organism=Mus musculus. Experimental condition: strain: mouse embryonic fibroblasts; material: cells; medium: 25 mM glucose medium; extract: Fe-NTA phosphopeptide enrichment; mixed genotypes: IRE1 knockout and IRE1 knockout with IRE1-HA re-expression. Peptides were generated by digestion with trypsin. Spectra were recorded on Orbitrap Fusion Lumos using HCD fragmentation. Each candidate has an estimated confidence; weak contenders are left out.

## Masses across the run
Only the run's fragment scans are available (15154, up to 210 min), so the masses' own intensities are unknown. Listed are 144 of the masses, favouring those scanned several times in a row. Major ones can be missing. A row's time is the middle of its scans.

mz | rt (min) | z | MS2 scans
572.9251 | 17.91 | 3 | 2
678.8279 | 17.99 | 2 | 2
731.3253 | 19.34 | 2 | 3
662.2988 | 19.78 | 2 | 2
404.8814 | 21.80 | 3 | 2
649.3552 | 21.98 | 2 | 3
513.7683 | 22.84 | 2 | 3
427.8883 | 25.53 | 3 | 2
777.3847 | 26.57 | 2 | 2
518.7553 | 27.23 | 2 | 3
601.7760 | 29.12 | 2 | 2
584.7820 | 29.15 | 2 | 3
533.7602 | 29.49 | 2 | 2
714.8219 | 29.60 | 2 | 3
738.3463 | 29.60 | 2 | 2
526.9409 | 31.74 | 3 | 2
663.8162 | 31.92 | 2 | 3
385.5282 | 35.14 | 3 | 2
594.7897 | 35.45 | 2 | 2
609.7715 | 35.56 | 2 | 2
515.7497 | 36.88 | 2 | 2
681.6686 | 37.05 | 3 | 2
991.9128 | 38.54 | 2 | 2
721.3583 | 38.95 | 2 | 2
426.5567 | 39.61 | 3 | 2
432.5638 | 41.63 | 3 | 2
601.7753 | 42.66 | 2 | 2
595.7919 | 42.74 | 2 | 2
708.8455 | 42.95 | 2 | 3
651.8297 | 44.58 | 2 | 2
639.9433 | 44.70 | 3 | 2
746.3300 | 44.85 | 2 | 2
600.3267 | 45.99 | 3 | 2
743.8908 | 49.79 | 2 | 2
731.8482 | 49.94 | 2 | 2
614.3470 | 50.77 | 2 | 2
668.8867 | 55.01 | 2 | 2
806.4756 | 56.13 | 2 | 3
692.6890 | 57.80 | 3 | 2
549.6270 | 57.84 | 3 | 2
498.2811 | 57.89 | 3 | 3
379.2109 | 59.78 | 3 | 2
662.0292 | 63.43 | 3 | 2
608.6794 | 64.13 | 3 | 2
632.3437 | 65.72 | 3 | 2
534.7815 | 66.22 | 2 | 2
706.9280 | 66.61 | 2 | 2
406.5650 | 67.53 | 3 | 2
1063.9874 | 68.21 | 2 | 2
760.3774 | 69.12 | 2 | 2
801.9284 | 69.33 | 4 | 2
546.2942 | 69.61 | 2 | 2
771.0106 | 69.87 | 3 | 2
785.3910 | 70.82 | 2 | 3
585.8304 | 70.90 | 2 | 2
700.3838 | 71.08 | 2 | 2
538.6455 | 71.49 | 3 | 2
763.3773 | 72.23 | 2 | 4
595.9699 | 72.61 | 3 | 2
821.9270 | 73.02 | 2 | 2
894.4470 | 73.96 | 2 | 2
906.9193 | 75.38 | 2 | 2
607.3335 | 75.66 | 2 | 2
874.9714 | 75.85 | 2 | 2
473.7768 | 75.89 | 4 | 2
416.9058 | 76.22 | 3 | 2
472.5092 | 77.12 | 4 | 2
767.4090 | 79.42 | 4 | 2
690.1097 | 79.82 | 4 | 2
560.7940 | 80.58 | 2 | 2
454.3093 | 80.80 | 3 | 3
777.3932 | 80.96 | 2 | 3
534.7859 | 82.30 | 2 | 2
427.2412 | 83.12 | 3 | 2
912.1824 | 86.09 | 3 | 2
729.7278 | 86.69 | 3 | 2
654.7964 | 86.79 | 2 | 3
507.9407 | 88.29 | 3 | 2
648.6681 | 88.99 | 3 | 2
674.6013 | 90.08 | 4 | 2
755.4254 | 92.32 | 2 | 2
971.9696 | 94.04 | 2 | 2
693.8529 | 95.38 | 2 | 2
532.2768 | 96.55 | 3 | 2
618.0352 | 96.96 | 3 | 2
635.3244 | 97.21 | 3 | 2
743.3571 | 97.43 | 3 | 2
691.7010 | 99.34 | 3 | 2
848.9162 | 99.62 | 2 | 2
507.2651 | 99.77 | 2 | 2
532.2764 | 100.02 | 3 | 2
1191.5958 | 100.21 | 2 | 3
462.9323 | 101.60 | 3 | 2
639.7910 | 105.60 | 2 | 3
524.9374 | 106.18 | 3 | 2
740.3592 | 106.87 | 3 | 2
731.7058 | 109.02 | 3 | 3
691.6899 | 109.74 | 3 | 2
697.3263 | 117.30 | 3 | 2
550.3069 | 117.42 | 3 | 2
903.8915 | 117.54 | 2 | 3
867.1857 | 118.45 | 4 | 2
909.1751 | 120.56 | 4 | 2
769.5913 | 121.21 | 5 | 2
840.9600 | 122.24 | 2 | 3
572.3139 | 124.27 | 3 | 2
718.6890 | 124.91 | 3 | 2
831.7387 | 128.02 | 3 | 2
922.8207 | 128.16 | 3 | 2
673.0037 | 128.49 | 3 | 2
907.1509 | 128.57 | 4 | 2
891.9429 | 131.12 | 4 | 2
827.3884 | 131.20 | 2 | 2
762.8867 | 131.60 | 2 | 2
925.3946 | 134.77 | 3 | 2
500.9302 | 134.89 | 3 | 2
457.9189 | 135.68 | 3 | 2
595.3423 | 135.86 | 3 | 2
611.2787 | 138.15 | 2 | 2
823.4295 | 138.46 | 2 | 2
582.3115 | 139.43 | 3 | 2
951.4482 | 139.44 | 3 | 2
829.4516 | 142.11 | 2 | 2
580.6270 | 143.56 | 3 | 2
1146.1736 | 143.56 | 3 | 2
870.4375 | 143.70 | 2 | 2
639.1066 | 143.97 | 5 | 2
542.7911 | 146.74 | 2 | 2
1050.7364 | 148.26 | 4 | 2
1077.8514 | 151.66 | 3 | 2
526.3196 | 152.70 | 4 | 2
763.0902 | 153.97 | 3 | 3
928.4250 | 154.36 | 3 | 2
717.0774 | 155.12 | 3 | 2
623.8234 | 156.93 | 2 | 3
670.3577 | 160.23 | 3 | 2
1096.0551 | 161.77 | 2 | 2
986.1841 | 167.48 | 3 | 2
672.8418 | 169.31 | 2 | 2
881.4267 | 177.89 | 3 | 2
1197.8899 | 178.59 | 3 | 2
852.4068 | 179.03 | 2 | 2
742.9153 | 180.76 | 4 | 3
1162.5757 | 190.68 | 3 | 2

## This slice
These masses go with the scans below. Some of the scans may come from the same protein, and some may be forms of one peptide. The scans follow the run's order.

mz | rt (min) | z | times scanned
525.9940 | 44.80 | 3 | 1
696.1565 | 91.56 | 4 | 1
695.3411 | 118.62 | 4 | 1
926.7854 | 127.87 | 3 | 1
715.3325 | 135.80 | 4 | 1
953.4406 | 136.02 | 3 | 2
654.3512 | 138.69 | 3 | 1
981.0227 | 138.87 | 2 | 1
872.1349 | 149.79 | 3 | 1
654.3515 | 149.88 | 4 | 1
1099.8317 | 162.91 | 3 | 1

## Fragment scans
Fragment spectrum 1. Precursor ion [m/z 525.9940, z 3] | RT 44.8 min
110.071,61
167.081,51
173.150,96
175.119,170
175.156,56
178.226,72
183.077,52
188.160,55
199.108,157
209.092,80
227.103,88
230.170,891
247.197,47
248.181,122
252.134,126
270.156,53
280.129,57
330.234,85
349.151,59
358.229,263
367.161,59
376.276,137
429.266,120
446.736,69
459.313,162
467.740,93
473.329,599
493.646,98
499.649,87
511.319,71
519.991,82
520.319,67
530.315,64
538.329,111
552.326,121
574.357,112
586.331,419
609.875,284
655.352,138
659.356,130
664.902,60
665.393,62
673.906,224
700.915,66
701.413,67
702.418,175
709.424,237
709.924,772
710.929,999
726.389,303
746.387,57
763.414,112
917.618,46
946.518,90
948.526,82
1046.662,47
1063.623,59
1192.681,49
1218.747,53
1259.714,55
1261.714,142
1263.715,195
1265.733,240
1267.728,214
Peak assignments: 376.276 [y1 +K(+229.16)]; 473.329 [y2 +P]; 917.618 [y4 +SK(+229.16)]; 459.313 [y4++]; 1046.662 [y5 +E]; 574.357 [y6++ +T]; 1218.747 [y7 +A]; 609.875 [y7++]; 358.229 [b1 +(+229.16)-Q]; 429.266 [b2 +A]; 530.315 [b3 +T]; 659.356 [b4 +E]; 746.387 [b5 +S]; 552.326 [b6++ +K(+229.16)]; 330.234 [a1]; 519.991 [p-H2O+++]; 520.319 [p-NH3+++]; 230.170 [intact tag]
First choice: (+229.16)-QATESK(+229.16)PK(+229.16) (99%)

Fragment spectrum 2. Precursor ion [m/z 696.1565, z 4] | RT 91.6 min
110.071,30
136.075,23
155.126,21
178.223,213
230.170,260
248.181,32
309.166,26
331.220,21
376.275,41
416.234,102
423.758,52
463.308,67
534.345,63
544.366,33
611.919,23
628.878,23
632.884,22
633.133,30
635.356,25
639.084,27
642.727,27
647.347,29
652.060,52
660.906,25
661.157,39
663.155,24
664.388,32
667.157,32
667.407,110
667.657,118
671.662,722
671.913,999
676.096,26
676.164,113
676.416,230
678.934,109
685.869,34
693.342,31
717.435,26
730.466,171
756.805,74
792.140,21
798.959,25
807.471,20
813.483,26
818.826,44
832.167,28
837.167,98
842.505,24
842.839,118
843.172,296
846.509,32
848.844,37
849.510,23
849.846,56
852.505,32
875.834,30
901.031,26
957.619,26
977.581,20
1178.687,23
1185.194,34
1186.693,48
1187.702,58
Peak assignments: 376.275 [y1 +K(+229.16)]; 463.308 [y2 +S]; 534.345 [y3 +A]; 730.466 [y5 +PV]; 544.366 [y6++ +K(+229.16)]; 678.934 [y9++ +PAT]; 957.619 [y12++ +SLK(+229.16)]; 416.234 [b2 +(+229.16)-AD]; 664.388 [b8-H3PO4++]; 798.959 [b11-H3PO4++]; 977.581 [b12-H3PO4++]; 671.662 [p-H3PO4++++]; 230.170 [intact tag]; 671.913 [p-H3PO4++++ 13C]
First choice: (+229.16)-ADS(+79.97)RESLK(+229.16)PATK(+229.16)PVASK(+229.16) (60%); else (+229.16)-ADSRES(+79.97)LK(+229.16)PATK(+229.16)PVASK(+229.16) (40%)

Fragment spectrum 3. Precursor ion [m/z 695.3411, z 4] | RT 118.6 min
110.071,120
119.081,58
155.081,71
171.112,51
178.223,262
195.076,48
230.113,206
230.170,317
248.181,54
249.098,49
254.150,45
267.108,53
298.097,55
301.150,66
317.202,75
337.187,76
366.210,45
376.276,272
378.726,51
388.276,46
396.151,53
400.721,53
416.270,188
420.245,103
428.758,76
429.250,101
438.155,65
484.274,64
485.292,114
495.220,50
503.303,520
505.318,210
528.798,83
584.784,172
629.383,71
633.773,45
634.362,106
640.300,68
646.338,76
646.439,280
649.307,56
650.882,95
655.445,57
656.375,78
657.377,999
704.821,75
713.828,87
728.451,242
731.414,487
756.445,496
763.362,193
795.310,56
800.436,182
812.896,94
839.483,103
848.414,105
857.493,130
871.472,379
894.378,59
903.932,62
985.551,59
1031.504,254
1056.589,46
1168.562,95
Peak assignments: 376.276 [y1 +K(+229.16)]; 505.318 [y2 +E]; 634.362 [y3 +E]; 731.414 [y4 +P]; 366.210 [y4++]; 633.773 [y8++]; 317.202 [b1 +(+229.16)-S]; 416.270 [b2 +V]; 503.303 [b3 +S]; 657.377 [b5 +PG]; 756.445 [b6 +V]; 857.493 [b7 +T]; 985.551 [b8 +Q]; 1056.589 [b9 +A]; 800.436 [y5-H3PO4]; 400.721 [y5-H3PO4++]; 871.472 [y6-H3PO4]; 1031.504 [y7-H3PO4]; 1168.562 [y8-H3PO4]; 584.784 [y8-H3PO4++]; 649.307 [y9-H3PO4++]; 713.828 [y10-H3PO4++]; 763.362 [y11-H3PO4++]; 812.896 [y12-H3PO4++]; 848.414 [y13-H3PO4++]; 485.292 [b3-H2O]; 839.483 [b7-H2O]; 388.276 [a2]; 629.383 [a5]; 728.451 [a6]; 155.081 [internal-PG]; 171.112 [internal-AV]; 230.113 [internal-TQ]; 249.098 [internal-EH-H2O]; 254.150 [internal-PGV]; 267.108 [internal-EH]; 298.097 [internal-HC(+57.02)]; 301.150 [internal-TQA]; 396.151 [internal-EEH]; 495.220 [internal-VEEH]; 110.071 [immonium H]; 230.170 [intact tag]
First choice: (+229.16)-SVSPGVTQAVVEEHC(+57.02)AS(+79.97)PEEK(+229.16) (99%)

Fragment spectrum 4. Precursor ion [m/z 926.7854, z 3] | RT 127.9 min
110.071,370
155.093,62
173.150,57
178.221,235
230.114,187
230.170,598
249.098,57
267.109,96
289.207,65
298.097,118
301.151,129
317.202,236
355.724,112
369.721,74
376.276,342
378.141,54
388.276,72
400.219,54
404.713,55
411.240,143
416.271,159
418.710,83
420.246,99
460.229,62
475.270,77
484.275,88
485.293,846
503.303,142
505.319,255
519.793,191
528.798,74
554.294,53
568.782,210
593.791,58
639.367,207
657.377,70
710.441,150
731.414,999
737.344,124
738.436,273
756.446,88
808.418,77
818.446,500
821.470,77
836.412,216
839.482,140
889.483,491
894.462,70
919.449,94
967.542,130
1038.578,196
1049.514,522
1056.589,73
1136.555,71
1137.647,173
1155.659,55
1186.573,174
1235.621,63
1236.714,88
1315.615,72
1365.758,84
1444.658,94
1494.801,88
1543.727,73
The same neutral mass as scan 3, in a different charge state, but 9 min later. A modification may sit on another residue here, which would move the fragments between the two sites. The peaks in common include that scan's b1, b2, y1, y2 and y4.
Peak assignments: 376.276 [y1 +K(+229.16)]; 505.319 [y2 +E]; 731.414 [y4 +PE]; 818.446 [y5 +S]; 889.483 [y6 +A]; 1049.514 [y7 +C(+57.02)]; 1186.573 [y8 +H]; 593.791 [y8++]; 1315.615 [y9 +E]; 1444.658 [y10 +E]; 1543.727 [y11 +V]; 317.202 [b1 +(+229.16)-S]; 416.271 [b2 +V]; 737.344 [b5 +S(+79.97)PG]; 836.412 [b6 +V]; 1136.555 [b9 +TQA]; 1235.621 [b10 +V]; 485.293 [b3-H3PO4]; 639.367 [b5-H3PO4]; 738.436 [b6-H3PO4]; 839.482 [b7-H3PO4]; 919.449 [b7-H2O]; 967.542 [b8-H3PO4]; 1038.578 [b9-H3PO4]; 1137.647 [b10-H3PO4]; 1236.714 [b11-H3PO4]; 1365.758 [b12-H3PO4]; 1494.801 [b13-H3PO4]; 289.207 [a1]; 388.276 [a2]; 808.418 [a6]; 230.114 [internal-TQ]; 249.098 [internal-EH-H2O]; 267.109 [internal-EH]; 298.097 [internal-HC(+57.02)]; 301.151 [internal-TQA]; 400.219 [internal-VTQA]; 554.294 [internal-PGVTQA]; 110.071 [immonium H]; 230.170 [intact tag]
First choice: (+229.16)-SVS(+79.97)PGVTQAVVEEHC(+57.02)ASPEEK(+229.16) (99%)

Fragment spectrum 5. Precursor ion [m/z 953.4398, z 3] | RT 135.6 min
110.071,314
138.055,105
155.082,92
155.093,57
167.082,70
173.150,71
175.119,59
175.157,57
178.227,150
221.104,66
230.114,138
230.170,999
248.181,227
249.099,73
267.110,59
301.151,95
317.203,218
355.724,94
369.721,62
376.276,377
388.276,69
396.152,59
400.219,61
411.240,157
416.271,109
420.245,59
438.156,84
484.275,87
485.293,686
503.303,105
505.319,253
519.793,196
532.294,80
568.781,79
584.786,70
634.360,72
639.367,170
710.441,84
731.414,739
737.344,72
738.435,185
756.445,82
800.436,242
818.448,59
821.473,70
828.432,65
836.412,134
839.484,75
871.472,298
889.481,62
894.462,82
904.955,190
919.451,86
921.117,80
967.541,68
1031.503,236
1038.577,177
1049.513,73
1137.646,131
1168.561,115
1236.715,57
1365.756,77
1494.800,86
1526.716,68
Against scan 3, the neutral mass is about 79.96 Da heavier. Recurring here: scan 3's b1, b2, y1, y2, y3 and y4. Moved by the same mass: scan 3's b5 to 737.344, b6 to 836.412.
Peak assignments: 376.276 [y1 +K(+229.16)]; 505.319 [y2 +E]; 634.360 [y3 +E]; 731.414 [y4 +P]; 317.203 [b1 +(+229.16)-S]; 416.271 [b2 +V]; 737.344 [b5 +S(+79.97)PG]; 836.412 [b6 +V]; 800.436 [y5-H3PO4]; 871.472 [y6-H3PO4]; 1031.503 [y7-H3PO4]; 1168.561 [y8-H3PO4]; 584.786 [y8-H3PO4++]; 485.293 [b3-H3PO4]; 639.367 [b5-H3PO4]; 738.435 [b6-H3PO4]; 839.484 [b7-H3PO4]; 919.451 [b7-H2O]; 967.541 [b8-H3PO4]; 1038.577 [b9-H3PO4]; 1137.646 [b10-H3PO4]; 1236.715 [b11-H3PO4]; 1365.756 [b12-H3PO4]; 1494.800 [b13-H3PO4]; 388.276 [a2]; 155.082 [internal-PG]; 230.114 [internal-TQ]; 249.099 [internal-EH-H2O]; 267.110 [internal-EH]; 301.151 [internal-TQA]; 396.152 [internal-EEH]; 400.219 [internal-VTQA]; 110.071 [immonium H]; 230.170 [intact tag]
First choice: (+229.16)-SVS(+79.97)PGVTQAVVEEHC(+57.02)AS(+79.97)PEEK(+229.16) (99%)

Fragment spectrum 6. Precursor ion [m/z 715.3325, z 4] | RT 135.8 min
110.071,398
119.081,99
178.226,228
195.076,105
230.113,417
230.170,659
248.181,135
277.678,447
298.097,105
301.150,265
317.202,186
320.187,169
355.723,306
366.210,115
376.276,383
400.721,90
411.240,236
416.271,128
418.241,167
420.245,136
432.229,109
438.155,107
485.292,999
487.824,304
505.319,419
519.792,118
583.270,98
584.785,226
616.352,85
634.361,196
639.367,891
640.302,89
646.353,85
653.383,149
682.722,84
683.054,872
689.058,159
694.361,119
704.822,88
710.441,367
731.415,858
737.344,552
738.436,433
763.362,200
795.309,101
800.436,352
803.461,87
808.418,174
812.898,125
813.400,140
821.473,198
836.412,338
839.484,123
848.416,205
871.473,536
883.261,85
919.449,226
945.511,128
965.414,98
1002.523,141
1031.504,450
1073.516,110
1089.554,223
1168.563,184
The same neutral mass as scan 5, in a different charge state and at about the same time. The peaks in common include scan 5's b1, b2, b5, b6, y1, y2, y3 and y4.
Peak assignments: 376.276 [y1 +K(+229.16)]; 505.319 [y2 +E]; 634.361 [y3 +E]; 731.415 [y4 +P]; 366.210 [y4++]; 317.202 [b1 +(+229.16)-S]; 416.271 [b2 +V]; 583.270 [b3 +S(+79.97)]; 737.344 [b5 +PG]; 836.412 [b6 +V]; 616.352 [y3-H2O]; 800.436 [y5-H3PO4]; 400.721 [y5-H3PO4++]; 871.473 [y6-H3PO4]; 1031.504 [y7-H3PO4]; 1168.563 [y8-H3PO4]; 584.785 [y8-H3PO4++]; 763.362 [y11-H3PO4++]; 812.898 [y12-H3PO4++]; 848.416 [y13-H3PO4++]; 485.292 [b3-H3PO4]; 639.367 [b5-H3PO4]; 738.436 [b6-H3PO4]; 839.484 [b7-H3PO4]; 919.449 [b7-H2O]; 808.418 [a6]; 230.113 [internal-TQ]; 298.097 [internal-HC(+57.02)]; 301.150 [internal-TQA]; 110.071 [immonium H]; 230.170 [intact tag]; 813.400 [y12-H3PO4++ 13C]
First choice: (+229.16)-SVS(+79.97)PGVTQAVVEEHC(+57.02)AS(+79.97)PEEK(+229.16) (99%)

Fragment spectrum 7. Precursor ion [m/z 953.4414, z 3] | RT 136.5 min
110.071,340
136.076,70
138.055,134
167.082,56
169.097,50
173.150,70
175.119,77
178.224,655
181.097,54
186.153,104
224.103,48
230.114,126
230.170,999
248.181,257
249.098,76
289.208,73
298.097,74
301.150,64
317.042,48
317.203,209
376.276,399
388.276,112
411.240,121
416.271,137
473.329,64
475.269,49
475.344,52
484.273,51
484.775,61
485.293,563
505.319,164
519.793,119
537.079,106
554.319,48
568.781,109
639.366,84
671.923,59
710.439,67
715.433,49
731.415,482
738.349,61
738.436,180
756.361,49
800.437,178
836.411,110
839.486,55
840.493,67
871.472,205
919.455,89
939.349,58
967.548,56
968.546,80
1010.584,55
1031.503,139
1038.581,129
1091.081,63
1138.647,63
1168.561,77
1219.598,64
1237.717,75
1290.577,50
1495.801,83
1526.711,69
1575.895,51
The same neutral mass as scan 6, at another charge. Recurring here: that scan's b1, b2, b6, y1, y2 and y4.
Peak assignments: 376.276 [y1 +K(+229.16)]; 505.319 [y2 +E]; 731.415 [y4 +PE]; 317.203 [b1 +(+229.16)-S]; 416.271 [b2 +V]; 836.411 [b6]; 800.437 [y5-H3PO4]; 871.472 [y6-H3PO4]; 1031.503 [y7-H3PO4]; 1168.561 [y8-H3PO4]; 485.293 [b3-H3PO4]; 639.366 [b5-H3PO4]; 738.436 [b6-H3PO4]; 839.486 [b7-H3PO4]; 919.455 [b7-H2O]; 967.548 [b8-H3PO4]; 1038.581 [b9-H3PO4]; 289.208 [a1]; 388.276 [a2]; 230.114 [internal-TQ]; 298.097 [internal-HC(+57.02)]; 301.150 [internal-TQA]; 110.071 [immonium H]; 230.170 [intact tag]
First choice: (+229.16)-SVS(+79.97)PGVTQAVVEEHC(+57.02)AS(+79.97)PEEK(+229.16) (99%)

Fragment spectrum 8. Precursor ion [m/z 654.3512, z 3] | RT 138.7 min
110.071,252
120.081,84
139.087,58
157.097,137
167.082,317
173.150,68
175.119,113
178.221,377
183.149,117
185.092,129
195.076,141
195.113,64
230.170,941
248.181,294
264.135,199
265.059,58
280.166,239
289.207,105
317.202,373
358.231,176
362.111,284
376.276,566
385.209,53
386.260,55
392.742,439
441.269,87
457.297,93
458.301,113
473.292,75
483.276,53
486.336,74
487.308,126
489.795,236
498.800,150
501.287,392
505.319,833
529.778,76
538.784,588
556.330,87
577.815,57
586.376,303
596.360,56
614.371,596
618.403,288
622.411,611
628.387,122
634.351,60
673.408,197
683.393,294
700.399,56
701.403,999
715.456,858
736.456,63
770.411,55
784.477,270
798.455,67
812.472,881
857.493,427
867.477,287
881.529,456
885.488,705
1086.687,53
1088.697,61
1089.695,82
Peak assignments: 376.276 [y1 +K(+229.16)]; 505.319 [y2 +E]; 618.403 [y3 +I]; 715.456 [y4 +P]; 358.231 [y4++]; 538.784 [y7++ +PPS(+79.97)]; 317.202 [b1 +(+229.16)-S]; 501.287 [b3 +PS]; 614.371 [b4 +L]; 701.403 [b5 +S]; 798.455 [b6 +P]; 885.488 [b7 +S]; 487.308 [y2-H2O]; 784.477 [y5-H3PO4]; 392.742 [y5-H3PO4++]; 881.529 [y6-H3PO4]; 441.269 [y6-H3PO4++]; 489.795 [y7-H3PO4++]; 529.778 [y7-H2O++]; 483.276 [b3-H2O]; 596.360 [b4-H2O]; 683.393 [b5-H2O]; 867.477 [b7-H2O]; 289.207 [a1]; 386.260 [a2]; 473.292 [a3]; 586.376 [a4]; 673.408 [a5]; 857.493 [a7]; 157.097 [internal-PS-CO]; 167.082 [internal-PS-H2O]; 185.092 [internal-PS]; 195.113 [internal-PP]; 265.059 [internal-PS(+79.97)]; 362.111 [internal-PPS(+79.97)]; 385.209 [internal-PSLS]; 230.170 [intact tag]
First choice: (+229.16)-SPSLSPSPPS(+79.97)PIEK(+229.16) (99%)

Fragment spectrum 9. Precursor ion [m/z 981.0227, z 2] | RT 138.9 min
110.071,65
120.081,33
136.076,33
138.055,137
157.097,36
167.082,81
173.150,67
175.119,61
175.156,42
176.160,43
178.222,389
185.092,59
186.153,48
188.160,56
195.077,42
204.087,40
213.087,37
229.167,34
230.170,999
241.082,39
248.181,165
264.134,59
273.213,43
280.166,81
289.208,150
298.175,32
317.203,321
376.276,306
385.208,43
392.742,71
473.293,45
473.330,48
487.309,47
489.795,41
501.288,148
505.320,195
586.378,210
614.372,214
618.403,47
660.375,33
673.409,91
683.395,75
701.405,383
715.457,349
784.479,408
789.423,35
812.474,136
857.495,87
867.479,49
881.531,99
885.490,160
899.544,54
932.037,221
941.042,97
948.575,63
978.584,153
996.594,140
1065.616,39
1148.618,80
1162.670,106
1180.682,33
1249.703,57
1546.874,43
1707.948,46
The same neutral mass as scan 8, at another charge and at about the same time. The peaks in common include that scan's b3, b4, b5, b7, y1, y2, y3 and y4.
Peak assignments: 376.276 [y1 +K(+229.16)]; 505.320 [y2 +E]; 618.403 [y3 +I]; 715.457 [y4 +P]; 317.203 [b1 +(+229.16)-S]; 501.288 [b3 +PS]; 614.372 [b4 +L]; 701.405 [b5 +S]; 885.490 [b7 +PS]; 487.309 [y2-H2O]; 784.479 [y5-H3PO4]; 881.531 [y6-H3PO4]; 978.584 [y7-H3PO4]; 489.795 [y7-H3PO4++]; 1065.616 [y8-H3PO4]; 1162.670 [y9-H3PO4]; 1249.703 [y10-H3PO4]; 1546.874 [y13-H3PO4]; 683.395 [b5-H2O]; 867.479 [b7-H2O]; 1148.618 [b10-H3PO4]; 289.208 [a1]; 473.293 [a3]; 586.378 [a4]; 673.409 [a5]; 857.495 [a7]; 932.037 [p-H3PO4++]; 157.097 [internal-PS-CO]; 167.082 [internal-PS-H2O]; 185.092 [internal-PS]; 280.166 [internal-PSL-H2O]; 298.175 [internal-PSL]; 385.208 [internal-PSLS]; 230.170 [intact tag]
First choice: (+229.16)-SPSLSPSPPS(+79.97)PIEK(+229.16) (95%)

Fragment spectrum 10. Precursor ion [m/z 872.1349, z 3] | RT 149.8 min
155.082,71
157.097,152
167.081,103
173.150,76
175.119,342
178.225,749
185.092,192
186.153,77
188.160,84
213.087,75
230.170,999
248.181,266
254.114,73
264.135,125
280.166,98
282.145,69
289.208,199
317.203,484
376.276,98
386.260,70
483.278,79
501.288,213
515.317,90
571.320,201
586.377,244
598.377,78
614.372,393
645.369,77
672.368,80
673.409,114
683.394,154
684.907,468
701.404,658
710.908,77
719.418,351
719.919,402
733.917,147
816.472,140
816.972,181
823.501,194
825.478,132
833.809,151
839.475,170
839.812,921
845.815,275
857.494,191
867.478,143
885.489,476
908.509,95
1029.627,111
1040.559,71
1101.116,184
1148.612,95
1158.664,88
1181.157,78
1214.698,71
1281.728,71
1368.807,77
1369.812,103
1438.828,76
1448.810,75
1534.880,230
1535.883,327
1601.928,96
Relative to scan 8, this peptide measures about 653.35 Da heavier. Recurring here: that scan's b1, b3, b4, b5 and b7. Moved by the same mass, divided by the ion's charge: scan 8's y1 to 1029.627 (y7 here), y2 to 1158.664 (y8 here), y4 to 1368.807 (y10 here), y4++ to 684.907 (y10++ here).
Peak assignments: 175.119 [y1 +R]; 571.320 [y5]; 672.368 [y6 +T]; 1029.627 [y7 +K(+229.16)]; 515.317 [y7++]; 1158.664 [y8 +E]; 1368.807 [y10 +PI]; 684.907 [y10++]; 317.203 [b1 +(+229.16)-S]; 501.288 [b3 +PS]; 614.372 [b4 +L]; 701.404 [b5 +S]; 885.489 [b7 +PS]; 719.418 [y11-H3PO4++]; 1534.880 [y12-H3PO4]; 816.472 [y13-H3PO4++]; 908.509 [y15-H3PO4++]; 483.278 [b3-H2O]; 683.394 [b5-H2O]; 867.478 [b7-H2O]; 1148.612 [b10-H3PO4]; 289.208 [a1]; 386.260 [a2]; 586.377 [a4]; 673.409 [a5]; 857.494 [a7]; 839.475 [p-H3PO4+++]; 157.097 [internal-PS-CO]; 167.081 [internal-PS-H2O]; 185.092 [internal-PS]; 264.135 [internal-PSP-H2O]; 282.145 [internal-PSP]; 230.170 [intact tag]; 719.919 [y11-H3PO4++ 13C]; 816.972 [y13-H3PO4++ 13C]; 1369.812 [y10 13C]; 1535.883 [y12-H3PO4 13C]
First choice: (+229.16)-SPSLSPSPPS(+79.97)PIEK(+229.16)TPLGER (98%)

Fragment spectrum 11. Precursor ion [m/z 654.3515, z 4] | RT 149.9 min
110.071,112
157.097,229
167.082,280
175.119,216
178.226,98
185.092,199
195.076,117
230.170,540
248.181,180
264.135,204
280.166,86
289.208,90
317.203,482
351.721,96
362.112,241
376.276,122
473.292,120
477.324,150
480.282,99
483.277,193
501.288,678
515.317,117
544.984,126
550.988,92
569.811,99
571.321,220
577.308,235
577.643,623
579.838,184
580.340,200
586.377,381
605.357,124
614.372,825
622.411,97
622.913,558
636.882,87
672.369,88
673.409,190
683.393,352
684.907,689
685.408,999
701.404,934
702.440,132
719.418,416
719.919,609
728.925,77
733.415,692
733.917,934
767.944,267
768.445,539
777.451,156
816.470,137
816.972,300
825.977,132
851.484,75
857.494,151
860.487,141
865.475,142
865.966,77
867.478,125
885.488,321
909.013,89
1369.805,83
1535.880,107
Same neutral mass as scan 10, at another charge and at about the same time. The peaks in common include that scan's b4, b5, b7, y1, y5, y6, y7++ and y10++.
Peak assignments: 175.119 [y1 +R]; 571.321 [y5]; 672.369 [y6 +T]; 515.317 [y7++ +K(+229.16)]; 579.838 [y8++ +E]; 684.907 [y10++ +PI]; 577.308 [y13+++ +PPS(+79.97)]; 317.203 [b1 +(+229.16)-S]; 501.288 [b3 +PS]; 614.372 [b4 +L]; 701.404 [b5 +S]; 885.488 [b7 +PS]; 719.418 [y11-H3PO4++]; 767.944 [y12-H3PO4++]; 816.470 [y13-H3PO4++]; 483.277 [b3-H2O]; 683.393 [b5-H2O]; 867.478 [b7-H2O]; 289.208 [a1]; 473.292 [a3]; 586.377 [a4]; 673.409 [a5]; 857.494 [a7]; 362.112 [internal-PPS(+79.97)]; 685.408 [internal-EK(+229.16)TP]; 230.170 [intact tag]; 580.340 [y8++ 13C]; 719.919 [y11-H3PO4++ 13C]
First choice: (+229.16)-SPSLSPSPPS(+79.97)PIEK(+229.16)TPLGER (99%)

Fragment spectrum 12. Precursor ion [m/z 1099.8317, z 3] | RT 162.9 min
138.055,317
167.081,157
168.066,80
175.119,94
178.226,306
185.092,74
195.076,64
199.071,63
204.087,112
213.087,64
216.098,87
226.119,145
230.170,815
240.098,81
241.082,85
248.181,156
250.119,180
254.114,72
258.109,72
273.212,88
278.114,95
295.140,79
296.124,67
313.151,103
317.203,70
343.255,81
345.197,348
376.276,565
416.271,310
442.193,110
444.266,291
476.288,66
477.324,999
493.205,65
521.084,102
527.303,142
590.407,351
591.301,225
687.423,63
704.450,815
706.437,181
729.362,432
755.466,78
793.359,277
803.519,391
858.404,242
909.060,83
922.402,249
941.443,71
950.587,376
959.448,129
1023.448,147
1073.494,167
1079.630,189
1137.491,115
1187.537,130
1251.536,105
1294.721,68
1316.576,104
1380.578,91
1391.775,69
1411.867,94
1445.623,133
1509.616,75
Peak assignments: 376.276 [y1 +K(+229.16)]; 477.324 [y2 +T]; 590.407 [y3 +I]; 704.450 [y4 +N]; 803.519 [y5 +V]; 950.587 [y6 +F]; 1079.630 [y7 +E]; 1294.721 [y9 +SQ]; 1391.775 [y10 +P]; 959.448 [y14++]; 345.197 [b1 +(+229.16)-D]; 444.266 [b2 +V]; 591.301 [b3 +M(+15.99)]; 793.359 [b5 +SD]; 922.402 [b6 +E]; 1023.448 [b7 +T]; 1137.491 [b8 +N]; 1251.536 [b9 +N]; 1380.578 [b10 +E]; 1509.616 [b11 +E]; 687.423 [y4-NH3]; 527.303 [b3-CH4SO]; 729.362 [b5-CH4SO]; 858.404 [b6-CH4SO]; 1073.494 [b8-CH4SO]; 1187.537 [b9-CH4SO]; 1316.576 [b10-CH4SO]; 1445.623 [b11-CH4SO]; 317.203 [a1]; 416.271 [a2]; 167.081 [internal-PS-H2O]; 185.092 [internal-PS]; 216.098 [internal-TN]; 240.098 [internal-QE-H2O]; 258.109 [internal-QE]; 295.140 [internal-PSQ-H2O]; 313.151 [internal-PSQ]; 442.193 [internal-PSQE]; 230.170 [intact tag]
First choice: (+229.16)-DVM(+15.99)SDETNNEETES(+79.97)PSQEFVNITK(+229.16) (85%); else (+229.16)-DVM(+15.99)SDETNNEET(+79.97)ESPSQEFVNITK(+229.16) (10%)

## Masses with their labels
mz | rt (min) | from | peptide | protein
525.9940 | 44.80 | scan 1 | (+229.16)-QATESK(+229.16)PK(+229.16) | Map1b
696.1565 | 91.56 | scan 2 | (+229.16)-ADS(+79.97)RESLK(+229.16)PATK(+229.16)PVASK(+229.16) (site uncertain) | Map1b
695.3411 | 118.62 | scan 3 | (+229.16)-SVSPGVTQAVVEEHC(+57.02)AS(+79.97)PEEK(+229.16) | Map1b
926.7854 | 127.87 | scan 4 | (+229.16)-SVS(+79.97)PGVTQAVVEEHC(+57.02)ASPEEK(+229.16) | Map1b
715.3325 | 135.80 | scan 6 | (+229.16)-SVS(+79.97)PGVTQAVVEEHC(+57.02)AS(+79.97)PEEK(+229.16) | Map1b
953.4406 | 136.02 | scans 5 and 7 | (+229.16)-SVS(+79.97)PGVTQAVVEEHC(+57.02)AS(+79.97)PEEK(+229.16) | Map1b
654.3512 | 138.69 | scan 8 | (+229.16)-SPSLSPSPPS(+79.97)PIEK(+229.16) | Map1b
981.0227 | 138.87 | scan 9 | (+229.16)-SPSLSPSPPS(+79.97)PIEK(+229.16) | Map1b
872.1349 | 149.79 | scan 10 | (+229.16)-SPSLSPSPPS(+79.97)PIEK(+229.16)TPLGER | Map1b
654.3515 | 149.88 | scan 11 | (+229.16)-SPSLSPSPPS(+79.97)PIEK(+229.16)TPLGER | Map1b
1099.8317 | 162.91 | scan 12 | (+229.16)-DVM(+15.99)SDETNNEETES(+79.97)PSQEFVNITK(+229.16) (site uncertain) | Map1b

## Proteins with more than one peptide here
- Scans 1, 2, 3, 4, 5, 6, 7, 8, 9, 10, 11 and 12: 6 peptides of Microtubule-associated protein 1B (Map1b, P14873). These scans cover residues 539-555, 624-631, 1138-1161, 1251-1270 and 1291-1311 of its 2464 residues.